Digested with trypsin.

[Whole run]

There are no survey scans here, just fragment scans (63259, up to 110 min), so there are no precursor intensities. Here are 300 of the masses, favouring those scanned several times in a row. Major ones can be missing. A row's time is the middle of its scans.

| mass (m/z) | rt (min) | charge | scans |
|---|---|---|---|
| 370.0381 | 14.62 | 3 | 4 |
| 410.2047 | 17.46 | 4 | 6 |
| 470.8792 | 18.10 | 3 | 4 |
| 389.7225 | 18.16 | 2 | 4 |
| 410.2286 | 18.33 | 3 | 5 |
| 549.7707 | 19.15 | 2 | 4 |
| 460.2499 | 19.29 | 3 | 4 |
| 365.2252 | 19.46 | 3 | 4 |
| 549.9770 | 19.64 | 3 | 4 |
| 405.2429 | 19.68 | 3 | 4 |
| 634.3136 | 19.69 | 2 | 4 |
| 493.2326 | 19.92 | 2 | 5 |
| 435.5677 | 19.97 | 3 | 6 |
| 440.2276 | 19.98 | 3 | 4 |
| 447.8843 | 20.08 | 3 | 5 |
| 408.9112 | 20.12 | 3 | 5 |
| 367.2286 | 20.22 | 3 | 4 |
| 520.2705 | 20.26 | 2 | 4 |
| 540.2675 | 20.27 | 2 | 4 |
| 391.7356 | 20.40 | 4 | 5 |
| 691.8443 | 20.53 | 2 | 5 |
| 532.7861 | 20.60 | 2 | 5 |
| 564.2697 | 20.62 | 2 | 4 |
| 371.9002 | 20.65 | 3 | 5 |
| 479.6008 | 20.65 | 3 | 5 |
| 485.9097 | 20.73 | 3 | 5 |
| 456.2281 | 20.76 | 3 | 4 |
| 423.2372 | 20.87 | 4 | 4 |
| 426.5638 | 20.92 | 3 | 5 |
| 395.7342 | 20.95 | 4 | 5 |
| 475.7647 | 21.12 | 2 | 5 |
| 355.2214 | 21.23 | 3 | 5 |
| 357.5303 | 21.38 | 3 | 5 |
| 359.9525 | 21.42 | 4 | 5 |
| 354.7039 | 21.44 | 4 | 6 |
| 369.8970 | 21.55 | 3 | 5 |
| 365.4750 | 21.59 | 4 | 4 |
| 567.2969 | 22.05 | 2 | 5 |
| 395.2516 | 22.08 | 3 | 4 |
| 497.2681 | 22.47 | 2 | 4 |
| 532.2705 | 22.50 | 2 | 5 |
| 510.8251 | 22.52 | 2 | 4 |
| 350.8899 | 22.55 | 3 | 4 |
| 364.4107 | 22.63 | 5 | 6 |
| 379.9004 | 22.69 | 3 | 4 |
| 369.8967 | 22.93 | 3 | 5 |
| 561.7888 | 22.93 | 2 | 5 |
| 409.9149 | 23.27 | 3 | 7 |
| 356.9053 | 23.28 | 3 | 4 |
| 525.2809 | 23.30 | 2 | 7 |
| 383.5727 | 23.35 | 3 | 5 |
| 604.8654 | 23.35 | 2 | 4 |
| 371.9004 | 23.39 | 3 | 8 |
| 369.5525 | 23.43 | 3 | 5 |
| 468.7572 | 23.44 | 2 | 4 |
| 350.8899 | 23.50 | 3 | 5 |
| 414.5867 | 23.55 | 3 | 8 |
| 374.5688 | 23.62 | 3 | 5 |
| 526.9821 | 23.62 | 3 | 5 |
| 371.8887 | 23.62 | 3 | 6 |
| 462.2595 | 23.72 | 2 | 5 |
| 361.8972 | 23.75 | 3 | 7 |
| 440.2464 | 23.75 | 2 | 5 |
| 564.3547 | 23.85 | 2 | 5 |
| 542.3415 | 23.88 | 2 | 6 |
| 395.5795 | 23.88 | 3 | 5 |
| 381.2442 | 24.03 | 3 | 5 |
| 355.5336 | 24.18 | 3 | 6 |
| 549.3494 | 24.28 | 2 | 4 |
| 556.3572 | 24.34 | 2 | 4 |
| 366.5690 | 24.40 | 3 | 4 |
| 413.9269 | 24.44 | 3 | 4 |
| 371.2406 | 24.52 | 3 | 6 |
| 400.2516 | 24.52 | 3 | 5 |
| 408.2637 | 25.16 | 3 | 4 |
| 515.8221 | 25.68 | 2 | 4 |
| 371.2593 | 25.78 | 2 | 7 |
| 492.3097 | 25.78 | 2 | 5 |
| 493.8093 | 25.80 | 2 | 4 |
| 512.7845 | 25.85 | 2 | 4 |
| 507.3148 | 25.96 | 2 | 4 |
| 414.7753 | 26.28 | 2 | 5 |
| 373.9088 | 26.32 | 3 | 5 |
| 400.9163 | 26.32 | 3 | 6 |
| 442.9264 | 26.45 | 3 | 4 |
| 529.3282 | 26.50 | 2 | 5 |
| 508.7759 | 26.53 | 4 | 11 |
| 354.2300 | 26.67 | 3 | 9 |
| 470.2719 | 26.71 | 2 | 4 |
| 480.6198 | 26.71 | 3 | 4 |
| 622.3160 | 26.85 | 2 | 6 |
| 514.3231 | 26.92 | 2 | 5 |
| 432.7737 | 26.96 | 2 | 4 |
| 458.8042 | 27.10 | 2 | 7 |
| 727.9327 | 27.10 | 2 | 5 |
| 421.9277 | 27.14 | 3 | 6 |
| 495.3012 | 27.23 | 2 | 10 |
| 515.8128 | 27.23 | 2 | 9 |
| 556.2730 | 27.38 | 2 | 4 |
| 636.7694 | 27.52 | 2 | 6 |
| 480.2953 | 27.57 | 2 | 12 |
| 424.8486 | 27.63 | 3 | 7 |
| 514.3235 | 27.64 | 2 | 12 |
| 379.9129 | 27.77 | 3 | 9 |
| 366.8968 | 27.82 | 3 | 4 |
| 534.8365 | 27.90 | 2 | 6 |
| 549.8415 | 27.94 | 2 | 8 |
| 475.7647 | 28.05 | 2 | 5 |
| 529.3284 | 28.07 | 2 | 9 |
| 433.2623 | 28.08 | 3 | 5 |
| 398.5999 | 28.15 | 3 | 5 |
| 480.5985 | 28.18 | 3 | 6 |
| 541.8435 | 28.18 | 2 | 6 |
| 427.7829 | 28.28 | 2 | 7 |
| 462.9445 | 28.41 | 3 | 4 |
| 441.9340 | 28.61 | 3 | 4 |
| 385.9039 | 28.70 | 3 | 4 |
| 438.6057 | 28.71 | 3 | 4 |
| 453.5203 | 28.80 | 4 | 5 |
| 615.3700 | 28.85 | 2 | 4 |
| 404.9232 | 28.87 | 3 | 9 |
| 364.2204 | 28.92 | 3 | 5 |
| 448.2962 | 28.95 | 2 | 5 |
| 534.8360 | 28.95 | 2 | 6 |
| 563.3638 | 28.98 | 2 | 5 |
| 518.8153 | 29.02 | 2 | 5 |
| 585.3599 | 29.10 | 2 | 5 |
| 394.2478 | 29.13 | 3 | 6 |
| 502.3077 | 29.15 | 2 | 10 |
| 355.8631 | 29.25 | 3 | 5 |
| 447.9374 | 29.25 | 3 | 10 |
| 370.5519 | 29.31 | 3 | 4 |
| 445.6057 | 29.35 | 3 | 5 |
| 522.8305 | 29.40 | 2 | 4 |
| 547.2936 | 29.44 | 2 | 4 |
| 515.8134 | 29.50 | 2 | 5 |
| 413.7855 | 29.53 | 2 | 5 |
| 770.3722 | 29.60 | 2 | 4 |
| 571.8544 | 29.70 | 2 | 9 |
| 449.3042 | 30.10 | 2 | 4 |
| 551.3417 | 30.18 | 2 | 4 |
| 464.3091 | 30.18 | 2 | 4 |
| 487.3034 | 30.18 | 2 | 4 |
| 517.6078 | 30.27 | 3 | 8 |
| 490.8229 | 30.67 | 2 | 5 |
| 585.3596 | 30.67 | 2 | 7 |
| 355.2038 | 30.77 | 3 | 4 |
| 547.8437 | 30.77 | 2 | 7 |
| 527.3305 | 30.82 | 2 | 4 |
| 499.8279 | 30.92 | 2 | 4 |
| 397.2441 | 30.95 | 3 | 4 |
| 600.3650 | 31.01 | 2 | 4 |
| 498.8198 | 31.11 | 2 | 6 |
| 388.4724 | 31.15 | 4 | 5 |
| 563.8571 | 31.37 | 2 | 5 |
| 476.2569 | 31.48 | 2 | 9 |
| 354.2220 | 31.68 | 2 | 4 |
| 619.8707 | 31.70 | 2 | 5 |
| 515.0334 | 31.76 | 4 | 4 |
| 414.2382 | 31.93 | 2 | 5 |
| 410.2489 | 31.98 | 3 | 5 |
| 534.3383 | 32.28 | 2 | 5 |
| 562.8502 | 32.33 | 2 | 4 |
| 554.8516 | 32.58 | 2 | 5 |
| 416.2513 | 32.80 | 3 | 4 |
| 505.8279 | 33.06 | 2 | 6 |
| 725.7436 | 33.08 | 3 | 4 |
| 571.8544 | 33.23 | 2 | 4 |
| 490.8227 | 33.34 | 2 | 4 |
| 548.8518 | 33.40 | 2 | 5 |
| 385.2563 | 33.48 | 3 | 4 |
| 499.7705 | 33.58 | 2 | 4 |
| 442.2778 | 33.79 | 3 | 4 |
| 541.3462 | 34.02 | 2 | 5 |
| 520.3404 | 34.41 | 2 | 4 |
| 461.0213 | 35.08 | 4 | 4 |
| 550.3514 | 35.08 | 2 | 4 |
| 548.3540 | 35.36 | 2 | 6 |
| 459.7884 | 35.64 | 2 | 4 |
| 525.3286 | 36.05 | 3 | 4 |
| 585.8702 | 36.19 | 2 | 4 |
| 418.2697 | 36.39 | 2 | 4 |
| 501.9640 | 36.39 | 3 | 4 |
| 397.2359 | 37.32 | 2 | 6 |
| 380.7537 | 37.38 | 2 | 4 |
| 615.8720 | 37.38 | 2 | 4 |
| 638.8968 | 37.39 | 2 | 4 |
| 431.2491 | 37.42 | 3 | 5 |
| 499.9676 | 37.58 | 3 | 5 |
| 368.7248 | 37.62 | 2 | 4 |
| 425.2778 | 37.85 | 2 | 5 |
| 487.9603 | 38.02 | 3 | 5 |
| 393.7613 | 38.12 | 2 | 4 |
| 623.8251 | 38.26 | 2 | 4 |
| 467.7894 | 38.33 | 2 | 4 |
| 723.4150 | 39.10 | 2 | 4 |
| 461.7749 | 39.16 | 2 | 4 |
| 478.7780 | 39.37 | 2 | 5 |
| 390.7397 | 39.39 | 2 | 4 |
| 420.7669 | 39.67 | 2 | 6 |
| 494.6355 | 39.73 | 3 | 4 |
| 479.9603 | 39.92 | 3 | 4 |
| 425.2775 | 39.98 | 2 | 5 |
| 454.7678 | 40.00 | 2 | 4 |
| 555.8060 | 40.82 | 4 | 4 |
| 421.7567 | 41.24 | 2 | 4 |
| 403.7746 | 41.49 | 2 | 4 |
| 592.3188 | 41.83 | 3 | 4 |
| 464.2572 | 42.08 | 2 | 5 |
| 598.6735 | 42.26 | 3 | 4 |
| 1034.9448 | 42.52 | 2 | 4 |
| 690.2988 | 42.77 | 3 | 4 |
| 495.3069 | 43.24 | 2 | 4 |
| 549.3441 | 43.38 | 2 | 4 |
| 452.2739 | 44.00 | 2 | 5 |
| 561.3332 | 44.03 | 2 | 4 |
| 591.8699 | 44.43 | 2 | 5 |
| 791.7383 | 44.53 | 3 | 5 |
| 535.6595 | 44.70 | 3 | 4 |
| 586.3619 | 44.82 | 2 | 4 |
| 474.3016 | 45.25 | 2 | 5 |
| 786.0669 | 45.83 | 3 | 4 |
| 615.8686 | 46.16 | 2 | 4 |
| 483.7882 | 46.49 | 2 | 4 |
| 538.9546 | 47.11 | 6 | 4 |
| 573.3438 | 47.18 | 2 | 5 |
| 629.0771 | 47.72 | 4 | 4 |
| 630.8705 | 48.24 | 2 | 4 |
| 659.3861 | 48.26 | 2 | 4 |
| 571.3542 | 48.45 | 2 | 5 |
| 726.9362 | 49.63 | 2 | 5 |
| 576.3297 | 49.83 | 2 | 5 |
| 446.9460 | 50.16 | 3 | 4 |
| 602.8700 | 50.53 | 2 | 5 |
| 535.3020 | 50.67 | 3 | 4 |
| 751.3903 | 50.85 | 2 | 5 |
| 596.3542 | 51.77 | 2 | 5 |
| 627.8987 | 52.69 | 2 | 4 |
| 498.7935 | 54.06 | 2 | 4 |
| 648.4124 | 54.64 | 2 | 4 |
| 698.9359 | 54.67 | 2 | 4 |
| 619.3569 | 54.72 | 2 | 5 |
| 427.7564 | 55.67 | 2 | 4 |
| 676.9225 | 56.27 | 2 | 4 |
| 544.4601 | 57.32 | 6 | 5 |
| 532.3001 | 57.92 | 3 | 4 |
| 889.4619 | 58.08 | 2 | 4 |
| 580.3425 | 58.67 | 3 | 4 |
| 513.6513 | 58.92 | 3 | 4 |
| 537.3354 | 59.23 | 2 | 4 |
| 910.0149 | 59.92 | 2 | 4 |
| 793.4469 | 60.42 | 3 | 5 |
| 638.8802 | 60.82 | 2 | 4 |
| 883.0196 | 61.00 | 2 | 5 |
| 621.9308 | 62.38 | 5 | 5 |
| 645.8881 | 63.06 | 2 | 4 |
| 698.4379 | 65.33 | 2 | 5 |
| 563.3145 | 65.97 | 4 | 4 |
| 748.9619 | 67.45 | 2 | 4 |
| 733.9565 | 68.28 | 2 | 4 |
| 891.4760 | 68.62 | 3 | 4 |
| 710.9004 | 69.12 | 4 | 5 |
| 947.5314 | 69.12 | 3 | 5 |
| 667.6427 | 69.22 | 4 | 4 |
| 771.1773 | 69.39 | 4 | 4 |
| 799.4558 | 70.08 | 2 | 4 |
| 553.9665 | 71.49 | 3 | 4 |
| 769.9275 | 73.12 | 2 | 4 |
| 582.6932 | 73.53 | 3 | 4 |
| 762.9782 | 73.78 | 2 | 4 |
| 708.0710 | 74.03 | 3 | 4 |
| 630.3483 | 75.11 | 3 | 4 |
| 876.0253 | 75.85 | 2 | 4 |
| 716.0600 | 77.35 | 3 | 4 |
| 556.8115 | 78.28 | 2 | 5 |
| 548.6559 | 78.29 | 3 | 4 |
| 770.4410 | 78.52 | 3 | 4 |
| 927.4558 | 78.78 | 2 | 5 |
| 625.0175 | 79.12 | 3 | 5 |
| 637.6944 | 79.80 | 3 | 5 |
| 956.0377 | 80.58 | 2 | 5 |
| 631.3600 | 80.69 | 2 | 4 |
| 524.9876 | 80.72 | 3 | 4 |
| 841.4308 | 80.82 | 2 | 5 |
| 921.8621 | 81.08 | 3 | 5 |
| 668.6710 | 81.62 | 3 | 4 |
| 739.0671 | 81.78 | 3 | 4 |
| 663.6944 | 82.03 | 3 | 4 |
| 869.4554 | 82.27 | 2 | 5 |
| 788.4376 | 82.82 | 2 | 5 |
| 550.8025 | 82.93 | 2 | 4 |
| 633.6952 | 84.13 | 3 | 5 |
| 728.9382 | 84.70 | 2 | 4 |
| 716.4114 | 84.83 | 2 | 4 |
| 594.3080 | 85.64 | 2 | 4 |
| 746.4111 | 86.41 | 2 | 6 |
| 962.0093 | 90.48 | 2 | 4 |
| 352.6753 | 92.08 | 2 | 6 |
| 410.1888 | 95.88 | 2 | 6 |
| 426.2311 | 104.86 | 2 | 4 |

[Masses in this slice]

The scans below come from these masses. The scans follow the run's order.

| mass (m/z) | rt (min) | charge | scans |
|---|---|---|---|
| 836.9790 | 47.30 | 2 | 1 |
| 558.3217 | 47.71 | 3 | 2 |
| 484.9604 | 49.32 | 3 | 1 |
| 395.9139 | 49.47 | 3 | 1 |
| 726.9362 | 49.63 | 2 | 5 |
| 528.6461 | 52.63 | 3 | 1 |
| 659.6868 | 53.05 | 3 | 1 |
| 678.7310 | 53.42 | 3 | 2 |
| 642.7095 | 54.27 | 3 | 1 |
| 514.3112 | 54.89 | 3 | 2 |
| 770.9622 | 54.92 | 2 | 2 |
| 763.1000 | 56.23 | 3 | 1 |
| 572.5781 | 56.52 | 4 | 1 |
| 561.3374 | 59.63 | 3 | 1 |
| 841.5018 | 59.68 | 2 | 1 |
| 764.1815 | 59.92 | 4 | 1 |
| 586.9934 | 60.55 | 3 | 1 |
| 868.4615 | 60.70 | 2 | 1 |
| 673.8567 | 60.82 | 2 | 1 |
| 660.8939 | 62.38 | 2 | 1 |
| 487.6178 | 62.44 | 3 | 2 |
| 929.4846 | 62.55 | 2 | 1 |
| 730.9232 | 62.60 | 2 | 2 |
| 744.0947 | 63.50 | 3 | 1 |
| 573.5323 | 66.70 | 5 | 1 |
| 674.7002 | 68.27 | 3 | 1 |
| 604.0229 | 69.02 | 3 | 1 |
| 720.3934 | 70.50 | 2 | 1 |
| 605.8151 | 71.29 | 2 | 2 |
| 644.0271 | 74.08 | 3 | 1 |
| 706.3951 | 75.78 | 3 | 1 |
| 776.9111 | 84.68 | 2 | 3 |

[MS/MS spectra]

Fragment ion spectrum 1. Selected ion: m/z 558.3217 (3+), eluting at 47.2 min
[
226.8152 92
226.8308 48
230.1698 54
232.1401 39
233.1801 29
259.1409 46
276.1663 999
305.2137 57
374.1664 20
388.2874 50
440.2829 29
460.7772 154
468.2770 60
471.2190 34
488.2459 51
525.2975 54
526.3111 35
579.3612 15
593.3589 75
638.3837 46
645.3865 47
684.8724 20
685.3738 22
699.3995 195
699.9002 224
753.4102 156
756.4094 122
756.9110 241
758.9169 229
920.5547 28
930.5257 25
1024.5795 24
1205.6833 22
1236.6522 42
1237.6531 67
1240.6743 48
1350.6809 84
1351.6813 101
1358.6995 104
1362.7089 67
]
Match: [TMTpro]-YGIDK[TMTpro]PDTR
Match confidence: 99%
Ion assignments: y2-NH3 259.1409; y2 276.1663; cleaved tag 305.2137; y3-NH3 374.1664; a1 440.2829; y5++ 460.7772; b1 468.2770; y4-NH3 471.2190; y4 488.2459; b2 525.2975; b5++ 593.3589; b3 638.3837; internal DK[TMTpro]P 645.3865; b7++ 699.3995; b7++ M+1 699.9002; b4 753.4102; y5 920.5547; y8 1205.6833

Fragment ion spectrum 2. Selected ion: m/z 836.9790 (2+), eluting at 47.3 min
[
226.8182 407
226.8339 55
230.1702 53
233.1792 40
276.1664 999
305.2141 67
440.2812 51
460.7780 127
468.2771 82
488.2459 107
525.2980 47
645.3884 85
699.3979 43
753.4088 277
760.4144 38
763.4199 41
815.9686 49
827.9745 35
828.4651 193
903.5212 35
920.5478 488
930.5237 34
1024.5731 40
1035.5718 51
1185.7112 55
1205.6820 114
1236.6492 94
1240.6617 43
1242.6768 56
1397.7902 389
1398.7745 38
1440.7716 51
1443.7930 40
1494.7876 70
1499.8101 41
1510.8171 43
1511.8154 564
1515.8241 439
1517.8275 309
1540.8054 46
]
Same neutral mass as scan 1, in a different charge state and at about the same time. Recurring here: that scan's b2, b4, b7++, y2, y4, y5, y5++ and y8.
Match: [TMTpro]-YGIDK[TMTpro]PDTR
Match confidence: 99%
Ion assignments: y2 276.1664; cleaved tag 305.2141; a1 440.2812; y5++ 460.7780; b1 468.2771; y4 488.2459; b2 525.2980; internal DK[TMTpro]P 645.3884; b7++ 699.3979; b4 753.4088; internal DK[TMTpro]PD 760.4144; prec-H2O++ 827.9745; prec-NH3++ 828.4651; y5-NH3 903.5212; y5 920.5478; y6 1035.5718; b5 1185.7112; y8 1205.6820; b7 1397.7902

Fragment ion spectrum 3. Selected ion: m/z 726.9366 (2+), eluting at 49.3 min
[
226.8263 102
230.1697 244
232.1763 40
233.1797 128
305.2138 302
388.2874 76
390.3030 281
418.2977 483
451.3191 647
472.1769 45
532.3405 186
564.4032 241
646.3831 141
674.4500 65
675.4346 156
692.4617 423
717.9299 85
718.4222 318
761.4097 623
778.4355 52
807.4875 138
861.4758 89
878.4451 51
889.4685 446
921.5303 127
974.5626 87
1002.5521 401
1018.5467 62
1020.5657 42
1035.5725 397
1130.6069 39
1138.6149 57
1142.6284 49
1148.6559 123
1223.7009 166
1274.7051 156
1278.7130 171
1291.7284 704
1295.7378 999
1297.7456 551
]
Match: [TMTpro]-INNDQIK[TMTpro]
Match confidence: 99%
Ion assignments: cleaved tag 305.2138; a1 390.3030; b1 418.2977; y1 451.3191; internal NNDQ 472.1769; b2 532.3405; y2 564.4032; b3 646.3831; y3-H2O 674.4500; y3-NH3 675.4346; y3 692.4617; prec-H2O++ 717.9299; prec-NH3++ 718.4222; b4 761.4097; y4 807.4875; a5 861.4758; b5 889.4685; y5 921.5303; a6 974.5626; b6 1002.5521; y6-NH3 1018.5467; y6 1035.5725

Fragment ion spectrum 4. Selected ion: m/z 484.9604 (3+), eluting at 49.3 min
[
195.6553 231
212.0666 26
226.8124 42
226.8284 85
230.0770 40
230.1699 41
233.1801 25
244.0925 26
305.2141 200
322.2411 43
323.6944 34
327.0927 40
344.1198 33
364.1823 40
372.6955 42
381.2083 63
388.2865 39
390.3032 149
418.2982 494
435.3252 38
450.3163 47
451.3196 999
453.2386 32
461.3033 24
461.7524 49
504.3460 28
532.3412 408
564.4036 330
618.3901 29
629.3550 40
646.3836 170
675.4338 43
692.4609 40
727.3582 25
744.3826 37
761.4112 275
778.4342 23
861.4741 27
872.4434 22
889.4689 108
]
The same neutral mass as scan 3, at another charge and at about the same time. Recurring here: scan 3's b1, b2, b3, b4, b5, y1, y2 and y3.
Match: [TMTpro]-INNDQIK[TMTpro]
Match confidence: 99%
Ion assignments: internal ND 230.0770; internal DQ 244.0925; cleaved tag 305.2141; internal NND 344.1198; a1 390.3032; b1 418.2982; y1 451.3196; a2 504.3460; b2 532.3412; y2 564.4036; a3 618.3901; b3-NH3 629.3550; b3 646.3836; y3-NH3 675.4338; y3 692.4609; b4-NH3 744.3826; b4 761.4112; a5 861.4741; b5-NH3 872.4434; b5 889.4689

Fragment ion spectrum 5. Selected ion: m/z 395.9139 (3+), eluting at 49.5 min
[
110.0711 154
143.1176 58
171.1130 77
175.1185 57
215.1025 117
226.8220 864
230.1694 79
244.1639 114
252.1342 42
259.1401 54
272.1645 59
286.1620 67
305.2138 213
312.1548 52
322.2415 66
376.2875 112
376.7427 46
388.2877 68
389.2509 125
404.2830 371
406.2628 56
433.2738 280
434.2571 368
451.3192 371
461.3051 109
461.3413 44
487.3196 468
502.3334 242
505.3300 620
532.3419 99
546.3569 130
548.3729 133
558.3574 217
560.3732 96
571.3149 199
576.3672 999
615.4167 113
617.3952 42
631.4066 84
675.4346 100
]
Match: [TMTpro]-EHLLLTR
Match confidence: 99%
Ion assignments: H immonium 110.0711; y1 175.1185; y2-NH3 259.1401; b2++ 286.1620; cleaved tag 305.2138; y6++ 376.7427; y3 389.2509; a1 406.2628; b1 434.2571; y4 502.3334; b2 571.3149; y5 615.4167

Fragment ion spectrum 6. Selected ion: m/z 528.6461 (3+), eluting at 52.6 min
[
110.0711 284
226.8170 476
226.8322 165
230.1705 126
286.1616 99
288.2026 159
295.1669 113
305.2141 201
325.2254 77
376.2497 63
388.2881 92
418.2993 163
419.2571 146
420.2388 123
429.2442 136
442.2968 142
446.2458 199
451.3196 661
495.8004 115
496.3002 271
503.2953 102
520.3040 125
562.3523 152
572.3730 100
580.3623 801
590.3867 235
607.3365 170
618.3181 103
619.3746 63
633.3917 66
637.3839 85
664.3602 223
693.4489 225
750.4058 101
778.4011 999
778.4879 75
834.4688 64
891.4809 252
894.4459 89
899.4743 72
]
Match: [TMTpro]-NTSGNLIEK[TMTpro]
Match confidence: 99%
Ion assignments: cleaved tag 305.2141; b1 419.2571; y1 451.3196; b2 520.3040; y2-H2O 562.3523; y2 580.3623; b3 607.3365; b4 664.3602; y3 693.4489; a5 750.4058; b5 778.4011; b6 891.4809

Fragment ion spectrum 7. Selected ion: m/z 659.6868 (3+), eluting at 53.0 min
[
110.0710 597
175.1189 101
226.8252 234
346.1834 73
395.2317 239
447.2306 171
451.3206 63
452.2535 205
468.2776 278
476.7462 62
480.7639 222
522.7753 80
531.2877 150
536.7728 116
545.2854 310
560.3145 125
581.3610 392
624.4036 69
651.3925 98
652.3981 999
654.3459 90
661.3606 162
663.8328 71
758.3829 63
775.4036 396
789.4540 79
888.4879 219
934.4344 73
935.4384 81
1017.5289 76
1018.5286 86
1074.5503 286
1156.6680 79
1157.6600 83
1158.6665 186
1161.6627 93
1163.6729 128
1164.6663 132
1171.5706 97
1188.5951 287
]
Match: [TMTpro]-YLAHNGEINTITGNR
Match confidence: 99%
Ion assignments: H immonium 110.0710; y1 175.1189; y3 346.1834; b4++ 395.2317; y4 447.2306; b5++ 452.2535; b1 468.2776; b6++ 480.7639; b7-NH3++ 536.7728; b7++ 545.2854; y5 560.3145; b2 581.3610; a3 624.4036; b3 652.3981; y6 661.3606; y7-NH3 758.3829; y7 775.4036; b4 789.4540; y8 888.4879; y9 1017.5289; y9 M+1 1018.5286; y10 1074.5503; y11-NH3 1171.5706; y11 1188.5951

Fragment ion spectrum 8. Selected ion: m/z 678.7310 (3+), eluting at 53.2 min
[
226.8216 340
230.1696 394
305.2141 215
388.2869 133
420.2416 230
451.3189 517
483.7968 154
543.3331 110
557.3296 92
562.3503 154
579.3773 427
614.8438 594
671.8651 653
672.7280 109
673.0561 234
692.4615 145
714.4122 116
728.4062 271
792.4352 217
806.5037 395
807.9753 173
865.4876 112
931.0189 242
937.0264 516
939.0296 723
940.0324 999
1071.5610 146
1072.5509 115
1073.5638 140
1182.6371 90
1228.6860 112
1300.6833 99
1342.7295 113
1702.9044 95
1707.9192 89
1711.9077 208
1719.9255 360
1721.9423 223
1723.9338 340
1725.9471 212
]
Match: [TMTpro]-DK[TMTpro]NFDNIQK[TMTpro]
Match confidence: 99%
Ion assignments: cleaved tag 305.2141; b1 420.2416; y1 451.3189; b3++ 483.7968; b4++ 557.3296; y2-NH3 562.3503; y2 579.3773; b5++ 614.8438; b6++ 671.8651; prec-H2O+++ 672.7280; prec-NH3+++ 673.0561; y3 692.4615; b7++ 728.4062; b8++ 792.4352; y4 806.5037; y8++ 807.9753; y7 1182.6371; b5 1228.6860; b6 1342.7295

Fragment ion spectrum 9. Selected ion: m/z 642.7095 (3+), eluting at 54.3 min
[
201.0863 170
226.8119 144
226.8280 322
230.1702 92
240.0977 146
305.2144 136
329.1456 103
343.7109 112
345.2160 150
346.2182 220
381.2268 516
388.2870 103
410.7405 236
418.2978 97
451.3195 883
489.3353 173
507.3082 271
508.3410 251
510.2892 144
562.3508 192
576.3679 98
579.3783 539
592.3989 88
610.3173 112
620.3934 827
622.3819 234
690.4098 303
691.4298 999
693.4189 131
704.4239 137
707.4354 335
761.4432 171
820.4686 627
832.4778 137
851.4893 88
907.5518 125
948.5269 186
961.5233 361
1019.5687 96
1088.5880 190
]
Match: [TMTpro]-TTIAEQASLQQK[TMTpro]
Match confidence: 99%
Ion assignments: internal AE 201.0863; cleaved tag 305.2144; internal AEQ 329.1456; y1 451.3195; b2 507.3082; y2-NH3 562.3508; y2 579.3783; a3 592.3989; b3 620.3934; y3-NH3 690.4098; b4 691.4298; y3 707.4354; b5 820.4686; y5 907.5518; b6 948.5269; b7 1019.5687; b8-H2O 1088.5880

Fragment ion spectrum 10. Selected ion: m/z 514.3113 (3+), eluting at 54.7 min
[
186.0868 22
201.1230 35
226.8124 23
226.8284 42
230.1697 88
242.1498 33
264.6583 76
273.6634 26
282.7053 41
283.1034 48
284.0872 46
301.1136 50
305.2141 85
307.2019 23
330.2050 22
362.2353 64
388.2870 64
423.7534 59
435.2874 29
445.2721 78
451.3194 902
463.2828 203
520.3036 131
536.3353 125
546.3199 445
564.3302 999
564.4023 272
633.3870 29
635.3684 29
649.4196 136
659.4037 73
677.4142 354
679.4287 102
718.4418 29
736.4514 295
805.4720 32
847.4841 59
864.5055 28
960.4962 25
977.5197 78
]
Match: [TMTpro]-GTTLQGDLK[TMTpro]
Match confidence: 99%
Ion assignments: internal QG 186.0868; internal LQ 242.1498; y2++ 282.7053; internal QGD 301.1136; cleaved tag 305.2141; b1 362.2353; y5-H2O++ 423.7534; a2 435.2874; b2-H2O 445.2721; y1 451.3194; b2 463.2828; a3 536.3353; b3-H2O 546.3199; b3 564.3302; y2 564.4023; a4 649.4196; b4-H2O 659.4037; b4 677.4142; y3 679.4287; y4-H2O 718.4418; y4 736.4514; b5 805.4720; y5-NH3 847.4841; y5 864.5055; b7-NH3 960.4962; b7 977.5197

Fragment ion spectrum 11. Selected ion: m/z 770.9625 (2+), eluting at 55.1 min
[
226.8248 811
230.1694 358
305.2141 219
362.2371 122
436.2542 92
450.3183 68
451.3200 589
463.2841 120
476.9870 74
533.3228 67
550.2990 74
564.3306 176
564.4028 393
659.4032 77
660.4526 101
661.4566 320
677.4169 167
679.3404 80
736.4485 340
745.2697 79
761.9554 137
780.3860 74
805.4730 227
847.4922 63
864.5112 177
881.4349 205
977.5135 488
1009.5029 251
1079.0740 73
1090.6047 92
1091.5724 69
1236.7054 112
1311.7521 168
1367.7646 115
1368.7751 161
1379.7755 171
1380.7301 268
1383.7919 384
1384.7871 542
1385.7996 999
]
The same neutral mass as scan 10, in a different charge state and at about the same time. Shared peaks include that scan's b3, b4, b5, b7, y1, y2, y4 and y5.
Match: [TMTpro]-GTTLQGDLK[TMTpro]
Match confidence: 99%
Ion assignments: cleaved tag 305.2141; b1 362.2371; y1 451.3200; b2 463.2841; b3 564.3306; y2 564.4028; b4-H2O 659.4032; b4 677.4169; y4 736.4485; prec-H2O++ 761.9554; b5 805.4730; y5 864.5112; b7 977.5135; b8 1090.6047
Likely also present: [TMTpro]-MNETTPLK[TMTpro] [z=2] - b2 550.2990; y3 661.4566; b3 679.3404; b4 780.3860; b5 881.4349; b7 1091.5724

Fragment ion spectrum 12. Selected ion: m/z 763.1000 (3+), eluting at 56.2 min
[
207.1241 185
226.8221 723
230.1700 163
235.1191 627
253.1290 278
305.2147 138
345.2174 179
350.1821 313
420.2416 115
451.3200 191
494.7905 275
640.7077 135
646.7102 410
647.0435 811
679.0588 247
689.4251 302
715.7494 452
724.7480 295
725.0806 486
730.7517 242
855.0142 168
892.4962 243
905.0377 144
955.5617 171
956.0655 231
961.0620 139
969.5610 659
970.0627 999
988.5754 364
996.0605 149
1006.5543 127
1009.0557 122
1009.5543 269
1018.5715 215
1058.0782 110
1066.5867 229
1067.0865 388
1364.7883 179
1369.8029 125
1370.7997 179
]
Match: [TMTpro]-RIDAIDVTSK[TMTpro]TEPHP
Match confidence: 90%
Ion assignments: y2-H2O 235.1191; y2 253.1290; cleaved tag 305.2147; b3++ 345.2174; y3 350.1821; b6++ 494.7905; b3 689.4251; b11++ 905.0377; b12++ 969.5610; b12++ M+1 970.0627; b6 988.5754

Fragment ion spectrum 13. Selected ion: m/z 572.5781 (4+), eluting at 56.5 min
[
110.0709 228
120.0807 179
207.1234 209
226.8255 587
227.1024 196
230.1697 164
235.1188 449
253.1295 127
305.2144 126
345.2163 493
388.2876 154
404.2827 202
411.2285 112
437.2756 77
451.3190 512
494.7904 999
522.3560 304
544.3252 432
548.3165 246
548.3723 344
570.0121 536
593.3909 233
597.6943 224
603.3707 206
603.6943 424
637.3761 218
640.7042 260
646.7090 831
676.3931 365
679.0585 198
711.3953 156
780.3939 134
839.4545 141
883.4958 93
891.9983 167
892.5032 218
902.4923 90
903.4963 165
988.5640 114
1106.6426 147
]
The same neutral mass as scan 12, in a different charge state and at about the same time. The peaks in common include scan 12's b3++, b6, b6++ and y2.
Match: [TMTpro]-RIDAIDVTSK[TMTpro]TEPHP
Match confidence: 98%
Ion assignments: H immonium 110.0709; internal EP 227.1024; y2-H2O 235.1188; y2 253.1295; cleaved tag 305.2144; b3++ 345.2163; b5++ 437.2756; b6++ 494.7904; b7++ 544.3252; b10+++ 570.0121; b11+++ 603.6943; b12+++ 646.7090; b13+++ 679.0585; b6 988.5640

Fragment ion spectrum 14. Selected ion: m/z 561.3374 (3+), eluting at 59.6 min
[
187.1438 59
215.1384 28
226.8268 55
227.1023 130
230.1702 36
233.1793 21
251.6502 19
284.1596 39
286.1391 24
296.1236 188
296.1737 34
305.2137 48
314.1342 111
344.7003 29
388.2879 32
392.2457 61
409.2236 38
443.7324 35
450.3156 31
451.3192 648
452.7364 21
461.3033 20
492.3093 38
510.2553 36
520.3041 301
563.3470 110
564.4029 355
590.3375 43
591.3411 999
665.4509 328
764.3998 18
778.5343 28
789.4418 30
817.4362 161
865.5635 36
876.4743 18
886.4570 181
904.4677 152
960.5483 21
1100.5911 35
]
Match: [TMTpro]-SQAPESLTLK[TMTpro]
Match confidence: 99%
Ion assignments: internal LT-CO 187.1438; internal LT 215.1384; internal PE 227.1023; internal PES-H2O 296.1236; cleaved tag 305.2137; internal PES 314.1342; b1 392.2457; y1 451.3192; a2 492.3093; b2 520.3041; a3 563.3470; y2 564.4029; b3 591.3411; y3 665.4509; y4 778.5343; a5 789.4418; b5 817.4362; y5 865.5635; a6 876.4743; b6-H2O 886.4570; b6 904.4677; b8-H2O 1100.5911

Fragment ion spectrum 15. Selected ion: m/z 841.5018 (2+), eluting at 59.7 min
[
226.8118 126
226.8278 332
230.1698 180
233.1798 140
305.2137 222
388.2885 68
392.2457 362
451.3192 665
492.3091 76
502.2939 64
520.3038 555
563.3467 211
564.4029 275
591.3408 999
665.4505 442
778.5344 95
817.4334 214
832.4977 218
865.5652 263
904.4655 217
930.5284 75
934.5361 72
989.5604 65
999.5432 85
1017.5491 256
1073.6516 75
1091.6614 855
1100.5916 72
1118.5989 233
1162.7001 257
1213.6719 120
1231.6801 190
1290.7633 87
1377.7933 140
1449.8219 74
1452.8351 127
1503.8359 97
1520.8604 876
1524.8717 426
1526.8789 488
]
Same neutral mass as scan 14, in a different charge state and at about the same time. Recurring here: that scan's b3, b5, b6, y1, y2, y3, y4 and y5.
Match: [TMTpro]-SQAPESLTLK[TMTpro]
Match confidence: 99%
Ion assignments: cleaved tag 305.2137; b1 392.2457; y1 451.3192; a2 492.3091; b2-H2O 502.2939; b2 520.3038; a3 563.3467; y2 564.4029; b3 591.3408; y3 665.4505; y4 778.5344; b5 817.4334; prec-H2O++ 832.4977; y5 865.5652; b6 904.4655; a7 989.5604; b7-H2O 999.5432; b7 1017.5491; y7-H2O 1073.6516; y7 1091.6614; b8-H2O 1100.5916; b8 1118.5989; y8 1162.7001; b9-H2O 1213.6719; b9 1231.6801; y9 1290.7633

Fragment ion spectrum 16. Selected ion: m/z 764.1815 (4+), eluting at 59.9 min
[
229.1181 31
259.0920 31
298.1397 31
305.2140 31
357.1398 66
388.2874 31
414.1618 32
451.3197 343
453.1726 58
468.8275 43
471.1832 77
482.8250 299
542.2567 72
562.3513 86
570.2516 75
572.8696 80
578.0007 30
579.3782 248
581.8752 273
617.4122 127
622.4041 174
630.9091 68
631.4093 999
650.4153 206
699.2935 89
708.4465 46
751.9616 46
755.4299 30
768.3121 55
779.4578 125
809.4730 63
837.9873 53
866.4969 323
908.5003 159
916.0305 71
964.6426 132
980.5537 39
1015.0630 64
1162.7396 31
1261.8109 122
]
Match: [TMTpro]-K[TMTpro]AGVPTVPGSDGGVESVEEAQK[TMTpro]
Match confidence: 99%
Ion assignments: internal VE 229.1181; internal EE 259.0920; cleaved tag 305.2140; internal PGSD 357.1398; internal PGSDG 414.1618; y1 451.3197; internal PGSDGG 471.1832; b4++ 482.8250; y2-NH3 562.3513; b6-H2O++ 572.8696; y2 579.3782; b6++ 581.8752; b7-H2O++ 622.4041; b7++ 631.4093; y3 650.4153; b9++ 708.4465; b10++ 751.9616; y4 779.4578; b11++ 809.4730; b12++ 837.9873; b13++ 866.4969; y5 908.5003; b14++ 916.0305; b4 964.6426; b15++ 980.5537; b16-H2O++ 1015.0630; b6 1162.7396; b7 1261.8109

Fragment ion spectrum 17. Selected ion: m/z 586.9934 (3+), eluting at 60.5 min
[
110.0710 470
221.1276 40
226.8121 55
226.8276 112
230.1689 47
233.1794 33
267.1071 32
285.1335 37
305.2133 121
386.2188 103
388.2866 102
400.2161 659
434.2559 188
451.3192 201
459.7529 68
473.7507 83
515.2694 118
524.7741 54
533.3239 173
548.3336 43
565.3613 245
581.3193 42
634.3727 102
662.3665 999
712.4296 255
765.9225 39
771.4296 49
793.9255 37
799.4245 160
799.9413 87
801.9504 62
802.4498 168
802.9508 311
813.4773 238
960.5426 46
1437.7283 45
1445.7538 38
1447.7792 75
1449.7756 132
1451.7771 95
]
Match: [TMTpro]-EVEHFTFNK[TMTpro]
Match confidence: 99%
Ion assignments: H immonium 110.0710; internal EH 267.1071; internal HF 285.1335; cleaved tag 305.2133; b4++ 400.2161; b1 434.2559; y1 451.3192; b5++ 473.7507; b6-H2O++ 515.2694; b2 533.3239; y2-NH3 548.3336; y2 565.3613; prec-NH3+++ 581.3193; a3 634.3727; b3 662.3665; y3 712.4296; a4 771.4296; b4 799.4245; y4 813.4773; y5 960.5426

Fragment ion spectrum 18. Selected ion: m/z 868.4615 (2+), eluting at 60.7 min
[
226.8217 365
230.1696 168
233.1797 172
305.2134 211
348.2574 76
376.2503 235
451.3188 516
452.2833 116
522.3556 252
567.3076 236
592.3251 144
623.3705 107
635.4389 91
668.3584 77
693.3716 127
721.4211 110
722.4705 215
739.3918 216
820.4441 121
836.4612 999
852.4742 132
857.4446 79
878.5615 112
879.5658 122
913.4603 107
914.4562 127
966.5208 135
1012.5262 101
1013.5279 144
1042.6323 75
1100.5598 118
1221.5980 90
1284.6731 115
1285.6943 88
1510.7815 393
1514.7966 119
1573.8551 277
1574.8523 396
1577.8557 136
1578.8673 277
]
Match: [TMTpro]-FDTALNM[Oxidation]GDK[TMTpro]
Match confidence: 99%
Ion assignments: cleaved tag 305.2134; y1 451.3188; b1 452.2833; b2 567.3076; y3 623.3705; b3 668.3584; b4 739.3918; y5-CH4SO 820.4441; prec-CH4SO++ 836.4612; b5 852.4742; b6 966.5208; b9-CH4SO 1221.5980
Likely also present: [TMTpro]-ASETYGVSLAK[TMTpro] [z=2] - y2 522.3556; b3 592.3251; y3 635.4389; b4 693.3716; y4 722.4705; y6 878.5615; b6 913.4603; b7 1012.5262

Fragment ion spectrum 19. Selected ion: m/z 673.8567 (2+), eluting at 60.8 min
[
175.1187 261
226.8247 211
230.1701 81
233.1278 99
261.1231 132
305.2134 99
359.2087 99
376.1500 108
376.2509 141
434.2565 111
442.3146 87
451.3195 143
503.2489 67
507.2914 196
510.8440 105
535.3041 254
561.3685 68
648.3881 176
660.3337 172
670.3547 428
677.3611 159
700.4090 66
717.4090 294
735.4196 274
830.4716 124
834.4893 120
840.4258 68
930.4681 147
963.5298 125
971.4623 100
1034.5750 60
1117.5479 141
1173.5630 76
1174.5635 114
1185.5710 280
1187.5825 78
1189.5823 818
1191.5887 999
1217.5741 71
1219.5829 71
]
Match: [TMTpro]-AMYPYIER
Match confidence: 99%
Ion assignments: y1 175.1187; cleaved tag 305.2134; b1 376.2509; internal PYIE 503.2489; b2 507.2914; y5-NH3 660.3337; b3 670.3547; y5 677.3611; y6 840.4258; b5 930.4681; y7 971.4623

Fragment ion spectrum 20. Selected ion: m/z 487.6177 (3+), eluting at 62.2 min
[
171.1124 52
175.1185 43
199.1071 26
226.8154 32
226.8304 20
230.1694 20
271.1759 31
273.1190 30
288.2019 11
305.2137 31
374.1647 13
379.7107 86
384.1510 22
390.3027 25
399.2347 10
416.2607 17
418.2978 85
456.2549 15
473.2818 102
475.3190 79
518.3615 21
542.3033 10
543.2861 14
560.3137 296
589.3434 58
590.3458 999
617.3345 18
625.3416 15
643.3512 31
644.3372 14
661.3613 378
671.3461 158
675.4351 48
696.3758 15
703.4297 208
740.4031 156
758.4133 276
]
Match: [TMTpro]-LGDLPTSGQIR
Match confidence: 99%
Ion assignments: internal PT-CO 171.1124; y1 175.1185; internal PT 199.1071; y2-NH3 271.1759; internal SGQ 273.1190; y2 288.2019; cleaved tag 305.2137; internal TSGQ 374.1647; y7++ 379.7107; a1 390.3027; y3-NH3 399.2347; y3 416.2607; b1 418.2978; y4-NH3 456.2549; y4 473.2818; b2 475.3190; y5-H2O 542.3033; y5-NH3 543.2861; y5 560.3137; b3 590.3458; y6-H2O 643.3512; y6-NH3 644.3372; y6 661.3613; a4 675.4351; b4 703.4297; y7-H2O 740.4031; y7 758.4133

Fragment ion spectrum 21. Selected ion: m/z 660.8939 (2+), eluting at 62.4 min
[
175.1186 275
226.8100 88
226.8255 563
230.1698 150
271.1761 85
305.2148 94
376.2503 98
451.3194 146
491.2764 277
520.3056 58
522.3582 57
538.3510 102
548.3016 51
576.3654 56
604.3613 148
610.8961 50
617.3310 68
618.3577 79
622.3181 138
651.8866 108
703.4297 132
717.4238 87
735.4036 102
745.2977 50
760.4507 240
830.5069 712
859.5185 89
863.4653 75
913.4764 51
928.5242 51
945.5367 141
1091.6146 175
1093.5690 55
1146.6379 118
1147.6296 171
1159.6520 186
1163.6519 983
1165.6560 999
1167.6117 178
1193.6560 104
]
Match: [TMTpro]-ADIVGVSSLR
Match confidence: 99%
Ion assignments: y1 175.1186; y2-NH3 271.1761; cleaved tag 305.2148; b1 376.2503; b2 491.2764; a3 576.3654; b3 604.3613; y6 618.3577; prec-H2O++ 651.8866; b4 703.4297; y7 717.4238; b5 760.4507; y8 830.5069; b6 859.5185; y9 945.5367

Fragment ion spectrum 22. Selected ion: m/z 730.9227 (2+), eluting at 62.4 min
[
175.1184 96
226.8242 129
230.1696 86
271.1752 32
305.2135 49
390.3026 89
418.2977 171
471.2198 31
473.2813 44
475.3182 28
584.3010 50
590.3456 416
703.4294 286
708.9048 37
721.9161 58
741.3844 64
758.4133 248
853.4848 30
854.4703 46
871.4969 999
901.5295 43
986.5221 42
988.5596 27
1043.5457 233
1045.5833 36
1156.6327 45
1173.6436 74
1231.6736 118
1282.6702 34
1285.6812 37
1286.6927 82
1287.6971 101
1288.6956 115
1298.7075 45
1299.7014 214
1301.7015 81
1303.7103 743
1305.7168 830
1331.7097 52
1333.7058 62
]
Same neutral mass as scan 20, at another charge and at about the same time. Shared peaks include that scan's b1, b2, b3, b4, y1, y4 and y7.
Match: [TMTpro]-LGDLPTSGQIR
Match confidence: 99%
Ion assignments: y1 175.1184; y2-NH3 271.1752; cleaved tag 305.2135; a1 390.3026; b1 418.2977; internal PTSGQ 471.2198; y4 473.2813; b2 475.3182; internal PTSGQI 584.3010; b3 590.3456; b4 703.4294; prec-H2O++ 721.9161; y7-NH3 741.3844; y7 758.4133; y8-H2O 853.4848; y8-NH3 854.4703; y8 871.4969; b6 901.5295; y9 986.5221; b7 988.5596; y10 1043.5457; b8 1045.5833; b9 1173.6436

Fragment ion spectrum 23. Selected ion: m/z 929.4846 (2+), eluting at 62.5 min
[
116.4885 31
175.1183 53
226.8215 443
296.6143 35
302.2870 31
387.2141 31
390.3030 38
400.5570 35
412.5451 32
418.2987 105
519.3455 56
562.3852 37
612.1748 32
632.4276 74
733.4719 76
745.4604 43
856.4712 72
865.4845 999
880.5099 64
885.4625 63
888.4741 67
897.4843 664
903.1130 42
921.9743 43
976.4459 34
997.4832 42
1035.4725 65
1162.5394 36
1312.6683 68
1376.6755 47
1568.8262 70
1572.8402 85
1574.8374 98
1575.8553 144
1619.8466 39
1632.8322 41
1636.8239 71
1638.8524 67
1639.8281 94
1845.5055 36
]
Match: [TMTpro]-LTLTM[Oxidation]PETM[Oxidation]SIER
Match confidence: 90%
Ion assignments: y1 175.1183; a1 390.3030; b1 418.2987; b2 519.3455; b3 632.4276; b4 733.4719; b5 880.5099; prec-CH4SO++ 897.4843; y10-CH4SO 1162.5394; y12-CH4SO 1376.6755; b12-CH4SO 1619.8466

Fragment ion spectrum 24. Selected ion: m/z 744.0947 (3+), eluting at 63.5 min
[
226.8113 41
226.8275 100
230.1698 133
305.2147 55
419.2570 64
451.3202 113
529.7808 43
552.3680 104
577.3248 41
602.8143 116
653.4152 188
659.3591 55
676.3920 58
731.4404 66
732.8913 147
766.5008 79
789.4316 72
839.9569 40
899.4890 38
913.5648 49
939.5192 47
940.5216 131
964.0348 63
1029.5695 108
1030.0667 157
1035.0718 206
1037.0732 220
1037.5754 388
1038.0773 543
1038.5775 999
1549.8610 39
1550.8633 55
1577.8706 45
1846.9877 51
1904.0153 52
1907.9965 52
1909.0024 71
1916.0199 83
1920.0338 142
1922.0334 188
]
Match: [TMTpro]-NASVNREELFITTK[TMTpro]
Match confidence: 99%
Ion assignments: cleaved tag 305.2147; b1 419.2570; y1 451.3202; b7-NH3++ 529.7808; y2 552.3680; b3 577.3248; b8++ 602.8143; y3 653.4152; b9++ 659.3591; b4 676.3920; b10++ 732.8913; y4 766.5008; b11++ 789.4316; b12++ 839.9569; y5 913.5648; a11 1549.8610; a11 M+1 1550.8633; b11 1577.8706

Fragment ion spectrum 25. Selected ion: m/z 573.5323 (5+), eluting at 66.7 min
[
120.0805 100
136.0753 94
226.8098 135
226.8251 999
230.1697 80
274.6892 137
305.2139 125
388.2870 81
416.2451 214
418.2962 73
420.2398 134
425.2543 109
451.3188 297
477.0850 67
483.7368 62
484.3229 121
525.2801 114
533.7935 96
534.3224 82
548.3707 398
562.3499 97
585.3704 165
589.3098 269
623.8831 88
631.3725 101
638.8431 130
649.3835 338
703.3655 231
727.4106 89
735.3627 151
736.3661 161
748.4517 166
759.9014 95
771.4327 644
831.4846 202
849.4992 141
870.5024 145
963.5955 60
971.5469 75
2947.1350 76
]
Match: [TMTpro]-LSGRSEDQVELVEK[TMTpro]YAK[TMTpro]
Match confidence: 95%
Ion assignments: Y immonium 136.0753; cleaved tag 305.2139; b1 418.2962; y1 451.3188; b7++ 525.2801; b3 562.3499; b8++ 589.3098; y5++ 623.8831; b9++ 638.8431; b10++ 703.3655; b11++ 759.9014
Likely also present: [TMTpro]-LSGSVTVGETPVIR [z=3] - y4 484.3229; y5 585.3704; b4 649.3835; b5 748.4517; y7 771.4327; b6 849.4992; y8 870.5024; y9 971.5469

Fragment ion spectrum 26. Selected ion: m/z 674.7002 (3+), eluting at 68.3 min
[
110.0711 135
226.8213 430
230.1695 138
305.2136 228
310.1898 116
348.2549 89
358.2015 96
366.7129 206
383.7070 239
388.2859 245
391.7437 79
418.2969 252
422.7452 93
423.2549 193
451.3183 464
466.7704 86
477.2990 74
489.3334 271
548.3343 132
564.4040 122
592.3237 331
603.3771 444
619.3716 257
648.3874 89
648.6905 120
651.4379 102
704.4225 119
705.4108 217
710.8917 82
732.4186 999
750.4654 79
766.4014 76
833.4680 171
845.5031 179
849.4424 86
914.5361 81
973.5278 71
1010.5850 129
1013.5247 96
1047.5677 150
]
Match: [TMTpro]-ATAAM[Oxidation]M[Oxidation]VPFDSIK[TMTpro]
Match confidence: 99%
Ion assignments: cleaved tag 305.2136; a1 348.2549; y1 451.3183; b2 477.2990; b3 548.3343; y2 564.4040; b4 619.3716; y3 651.4379; b5 766.4014; b6-CH4SO 849.4424; y6 1010.5850

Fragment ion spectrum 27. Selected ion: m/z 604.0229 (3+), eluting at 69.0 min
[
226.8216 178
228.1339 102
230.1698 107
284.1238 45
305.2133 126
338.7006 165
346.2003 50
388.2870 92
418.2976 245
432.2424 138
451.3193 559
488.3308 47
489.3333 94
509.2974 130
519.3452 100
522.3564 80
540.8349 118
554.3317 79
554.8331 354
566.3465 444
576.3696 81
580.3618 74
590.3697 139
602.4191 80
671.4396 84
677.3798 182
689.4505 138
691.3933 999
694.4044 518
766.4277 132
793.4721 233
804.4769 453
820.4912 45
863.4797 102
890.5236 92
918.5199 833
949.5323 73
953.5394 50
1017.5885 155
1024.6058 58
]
Match: [TMTpro]-LTGDLNVVQDK[TMTpro]
Match confidence: 99%
Ion assignments: internal LN 228.1339; cleaved tag 305.2133; y3-H2O++ 338.7006; b1 418.2976; y1 451.3193; b2 519.3452; y2 566.3465; b3 576.3696; y3-NH3 677.3798; b4 691.3933; y3 694.4044; y4 793.4721; b5 804.4769; a6 890.5236; b6 918.5199; b7 1017.5885
Likely also present: [TMTpro]-LAISMEPGEEK[TMTpro] [z=3] - b2 489.3333; y2 580.3618; b3 602.4191; b4 689.4505; y4 766.4277; b5 820.4912; y5 863.4797; b6 949.5323

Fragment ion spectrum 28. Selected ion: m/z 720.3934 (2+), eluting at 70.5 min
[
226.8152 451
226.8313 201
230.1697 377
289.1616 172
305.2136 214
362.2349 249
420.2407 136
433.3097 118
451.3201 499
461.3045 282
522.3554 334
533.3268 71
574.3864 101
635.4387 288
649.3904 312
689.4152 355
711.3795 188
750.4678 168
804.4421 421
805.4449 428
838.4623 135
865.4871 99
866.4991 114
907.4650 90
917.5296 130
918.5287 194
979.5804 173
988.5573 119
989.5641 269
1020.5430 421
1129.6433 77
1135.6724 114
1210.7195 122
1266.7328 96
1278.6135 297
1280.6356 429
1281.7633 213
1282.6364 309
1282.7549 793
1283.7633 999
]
Match: [TMTpro]-DIGTFLAENR
Match confidence: 90%
Ion assignments: y2 289.1616; cleaved tag 305.2136; b1 420.2407; b2 533.3268; prec-H2O++ 711.3795; b5 838.4623; y8 907.4650; y9 1020.5430

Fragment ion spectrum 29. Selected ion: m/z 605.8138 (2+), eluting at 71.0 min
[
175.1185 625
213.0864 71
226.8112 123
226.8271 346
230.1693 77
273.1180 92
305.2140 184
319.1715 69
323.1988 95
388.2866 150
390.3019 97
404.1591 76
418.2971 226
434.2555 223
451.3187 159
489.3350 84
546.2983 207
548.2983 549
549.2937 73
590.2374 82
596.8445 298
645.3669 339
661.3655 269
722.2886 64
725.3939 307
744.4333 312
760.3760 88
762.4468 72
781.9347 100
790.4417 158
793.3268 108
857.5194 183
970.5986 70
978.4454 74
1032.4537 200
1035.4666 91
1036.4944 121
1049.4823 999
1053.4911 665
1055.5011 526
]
Match: [TMTpro]-LADWMDR
Match confidence: 98%
Ion assignments: y1 175.1185; y2-NH3 273.1180; cleaved tag 305.2140; a1 390.3019; y3-NH3 404.1591; b1 418.2971; b2 489.3350; y4-NH3 590.2374; y5 722.2886; a4 762.4468; b4 790.4417; y6 793.3268; b6 1036.4944
Likely also present: [TMTpro]-ENPDK[TMTpro]EQLLVVNLSGR [z=4] - y3 319.1715; y5 546.2983; b2 548.2983; y6 645.3669; y7 744.4333; b4 760.3760; y8 857.5194; y9 970.5986

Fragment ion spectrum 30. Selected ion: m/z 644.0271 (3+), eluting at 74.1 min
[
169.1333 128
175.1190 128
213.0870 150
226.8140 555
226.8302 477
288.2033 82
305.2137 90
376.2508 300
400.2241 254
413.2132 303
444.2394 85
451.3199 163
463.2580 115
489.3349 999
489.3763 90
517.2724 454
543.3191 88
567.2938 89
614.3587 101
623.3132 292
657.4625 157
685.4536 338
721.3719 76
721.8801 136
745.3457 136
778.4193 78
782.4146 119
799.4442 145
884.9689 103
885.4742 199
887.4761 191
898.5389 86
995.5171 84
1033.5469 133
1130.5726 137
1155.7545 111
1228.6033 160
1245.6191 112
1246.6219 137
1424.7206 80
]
Match: [TMTpro]-ALPVPDFSPEEIRR
Match confidence: 80%
Ion assignments: y1 175.1190; internal PD 213.0870; cleaved tag 305.2137; b1 376.2508; y6++ 400.2241; b2 489.3349; y8++ 517.2724; y10++ 623.3132; a4 657.4625; b4 685.4536; y12++ 721.3719; y6-NH3 782.4146; y6 799.4442; y8 1033.5469; y9-H2O 1130.5726; y10-NH3 1228.6033; y10 1245.6191; y10 M+1 1246.6219; y12-NH3 1424.7206

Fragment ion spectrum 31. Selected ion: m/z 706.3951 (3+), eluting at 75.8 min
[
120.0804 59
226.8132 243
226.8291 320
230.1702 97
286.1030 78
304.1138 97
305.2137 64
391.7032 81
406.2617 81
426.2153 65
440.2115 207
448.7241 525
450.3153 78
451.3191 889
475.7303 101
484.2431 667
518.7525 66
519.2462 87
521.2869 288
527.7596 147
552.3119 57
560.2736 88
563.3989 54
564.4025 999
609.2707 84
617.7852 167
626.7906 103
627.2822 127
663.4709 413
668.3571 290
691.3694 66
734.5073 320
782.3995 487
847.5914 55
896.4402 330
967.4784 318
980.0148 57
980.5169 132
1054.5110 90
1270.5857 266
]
Match: [TMTpro]-TDFNNASTDLAVLK[TMTpro]
Match confidence: 99%
Ion assignments: F immonium 120.0804; internal STD-H2O 286.1030; internal STD 304.1138; cleaved tag 305.2137; b1 406.2617; y1 451.3191; b2 521.2869; y2 564.4025; y3 663.4709; b3 668.3571; y4 734.5073; b4 782.3995; y5 847.5914; b5 896.4402; b6 967.4784; b7 1054.5110; b9 1270.5857

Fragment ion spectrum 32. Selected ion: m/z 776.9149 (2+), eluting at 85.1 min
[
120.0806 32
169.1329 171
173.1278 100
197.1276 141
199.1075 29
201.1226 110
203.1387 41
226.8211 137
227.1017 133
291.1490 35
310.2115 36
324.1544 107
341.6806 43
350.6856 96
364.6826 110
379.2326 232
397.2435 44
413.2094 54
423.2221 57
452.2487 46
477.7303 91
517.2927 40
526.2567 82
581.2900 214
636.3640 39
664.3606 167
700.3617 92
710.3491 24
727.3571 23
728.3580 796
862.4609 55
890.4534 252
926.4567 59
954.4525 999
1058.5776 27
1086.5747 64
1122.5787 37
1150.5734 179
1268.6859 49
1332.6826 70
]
Match: [TMTpro]-M[Oxidation]EFPEPVISIA
Match confidence: 99%
Ion assignments: F immonium 120.0806; internal PV-CO 169.1329; internal IS-CO 173.1278; internal PV 197.1276; internal PE-CO 199.1075; internal IS 201.1226; y2 203.1387; internal PE 227.1017; internal PVI 310.2115; internal PEP 324.1544; internal PVIS 397.2435; internal PEPV 423.2221; b1 452.2487; b2-CH4SO 517.2927; b2 581.2900; b3-CH4SO 664.3606; a3 700.3617; b3-H2O 710.3491; b3 728.3580; b5-CH4SO 890.4534; a5 926.4567; b5 954.4525; b7-CH4SO 1086.5747; a7 1122.5787; b7 1150.5734; b9-H2O 1332.6826

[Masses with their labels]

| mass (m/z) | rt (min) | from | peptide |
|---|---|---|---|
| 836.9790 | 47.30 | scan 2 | [TMTpro]-YGIDK[TMTpro]PDTR |
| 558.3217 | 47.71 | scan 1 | [TMTpro]-YGIDK[TMTpro]PDTR |
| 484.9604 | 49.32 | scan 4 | [TMTpro]-INNDQIK[TMTpro] |
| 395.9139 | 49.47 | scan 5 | [TMTpro]-EHLLLTR |
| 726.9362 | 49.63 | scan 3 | [TMTpro]-INNDQIK[TMTpro] |
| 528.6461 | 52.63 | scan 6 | [TMTpro]-NTSGNLIEK[TMTpro] |
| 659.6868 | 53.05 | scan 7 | [TMTpro]-YLAHNGEINTITGNR |
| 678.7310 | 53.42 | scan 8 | [TMTpro]-DK[TMTpro]NFDNIQK[TMTpro] |
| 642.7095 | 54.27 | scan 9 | [TMTpro]-TTIAEQASLQQK[TMTpro] |
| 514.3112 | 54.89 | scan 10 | [TMTpro]-GTTLQGDLK[TMTpro] |
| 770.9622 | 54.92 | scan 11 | [TMTpro]-GTTLQGDLK[TMTpro] |
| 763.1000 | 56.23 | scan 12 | [TMTpro]-RIDAIDVTSK[TMTpro]TEPHP |
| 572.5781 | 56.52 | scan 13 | [TMTpro]-RIDAIDVTSK[TMTpro]TEPHP |
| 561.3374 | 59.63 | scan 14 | [TMTpro]-SQAPESLTLK[TMTpro] |
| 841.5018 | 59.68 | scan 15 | [TMTpro]-SQAPESLTLK[TMTpro] |
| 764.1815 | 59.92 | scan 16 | [TMTpro]-K[TMTpro]AGVPTVPGSDGGVESVEEAQK[TMTpro] |
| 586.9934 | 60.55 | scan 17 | [TMTpro]-EVEHFTFNK[TMTpro] |
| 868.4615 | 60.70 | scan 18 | [TMTpro]-FDTALNM[Oxidation]GDK[TMTpro] |
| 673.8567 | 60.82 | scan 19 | [TMTpro]-AMYPYIER |
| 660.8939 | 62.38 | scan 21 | [TMTpro]-ADIVGVSSLR |
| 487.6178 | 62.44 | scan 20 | [TMTpro]-LGDLPTSGQIR |
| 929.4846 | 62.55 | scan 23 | [TMTpro]-LTLTM[Oxidation]PETM[Oxidation]SIER |
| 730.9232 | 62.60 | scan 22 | [TMTpro]-LGDLPTSGQIR |
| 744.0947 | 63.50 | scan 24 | [TMTpro]-NASVNREELFITTK[TMTpro] |
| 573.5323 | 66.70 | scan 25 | [TMTpro]-LSGRSEDQVELVEK[TMTpro]YAK[TMTpro] |
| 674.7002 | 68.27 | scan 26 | [TMTpro]-ATAAM[Oxidation]M[Oxidation]VPFDSIK[TMTpro] |
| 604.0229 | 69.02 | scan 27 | [TMTpro]-LTGDLNVVQDK[TMTpro] |
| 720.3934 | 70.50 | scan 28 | [TMTpro]-DIGTFLAENR |
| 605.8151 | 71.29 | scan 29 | [TMTpro]-LADWMDR |
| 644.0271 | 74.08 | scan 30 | [TMTpro]-ALPVPDFSPEEIRR (uncertain) |
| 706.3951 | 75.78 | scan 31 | [TMTpro]-TDFNNASTDLAVLK[TMTpro] |
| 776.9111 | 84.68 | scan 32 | [TMTpro]-M[Oxidation]EFPEPVISIA |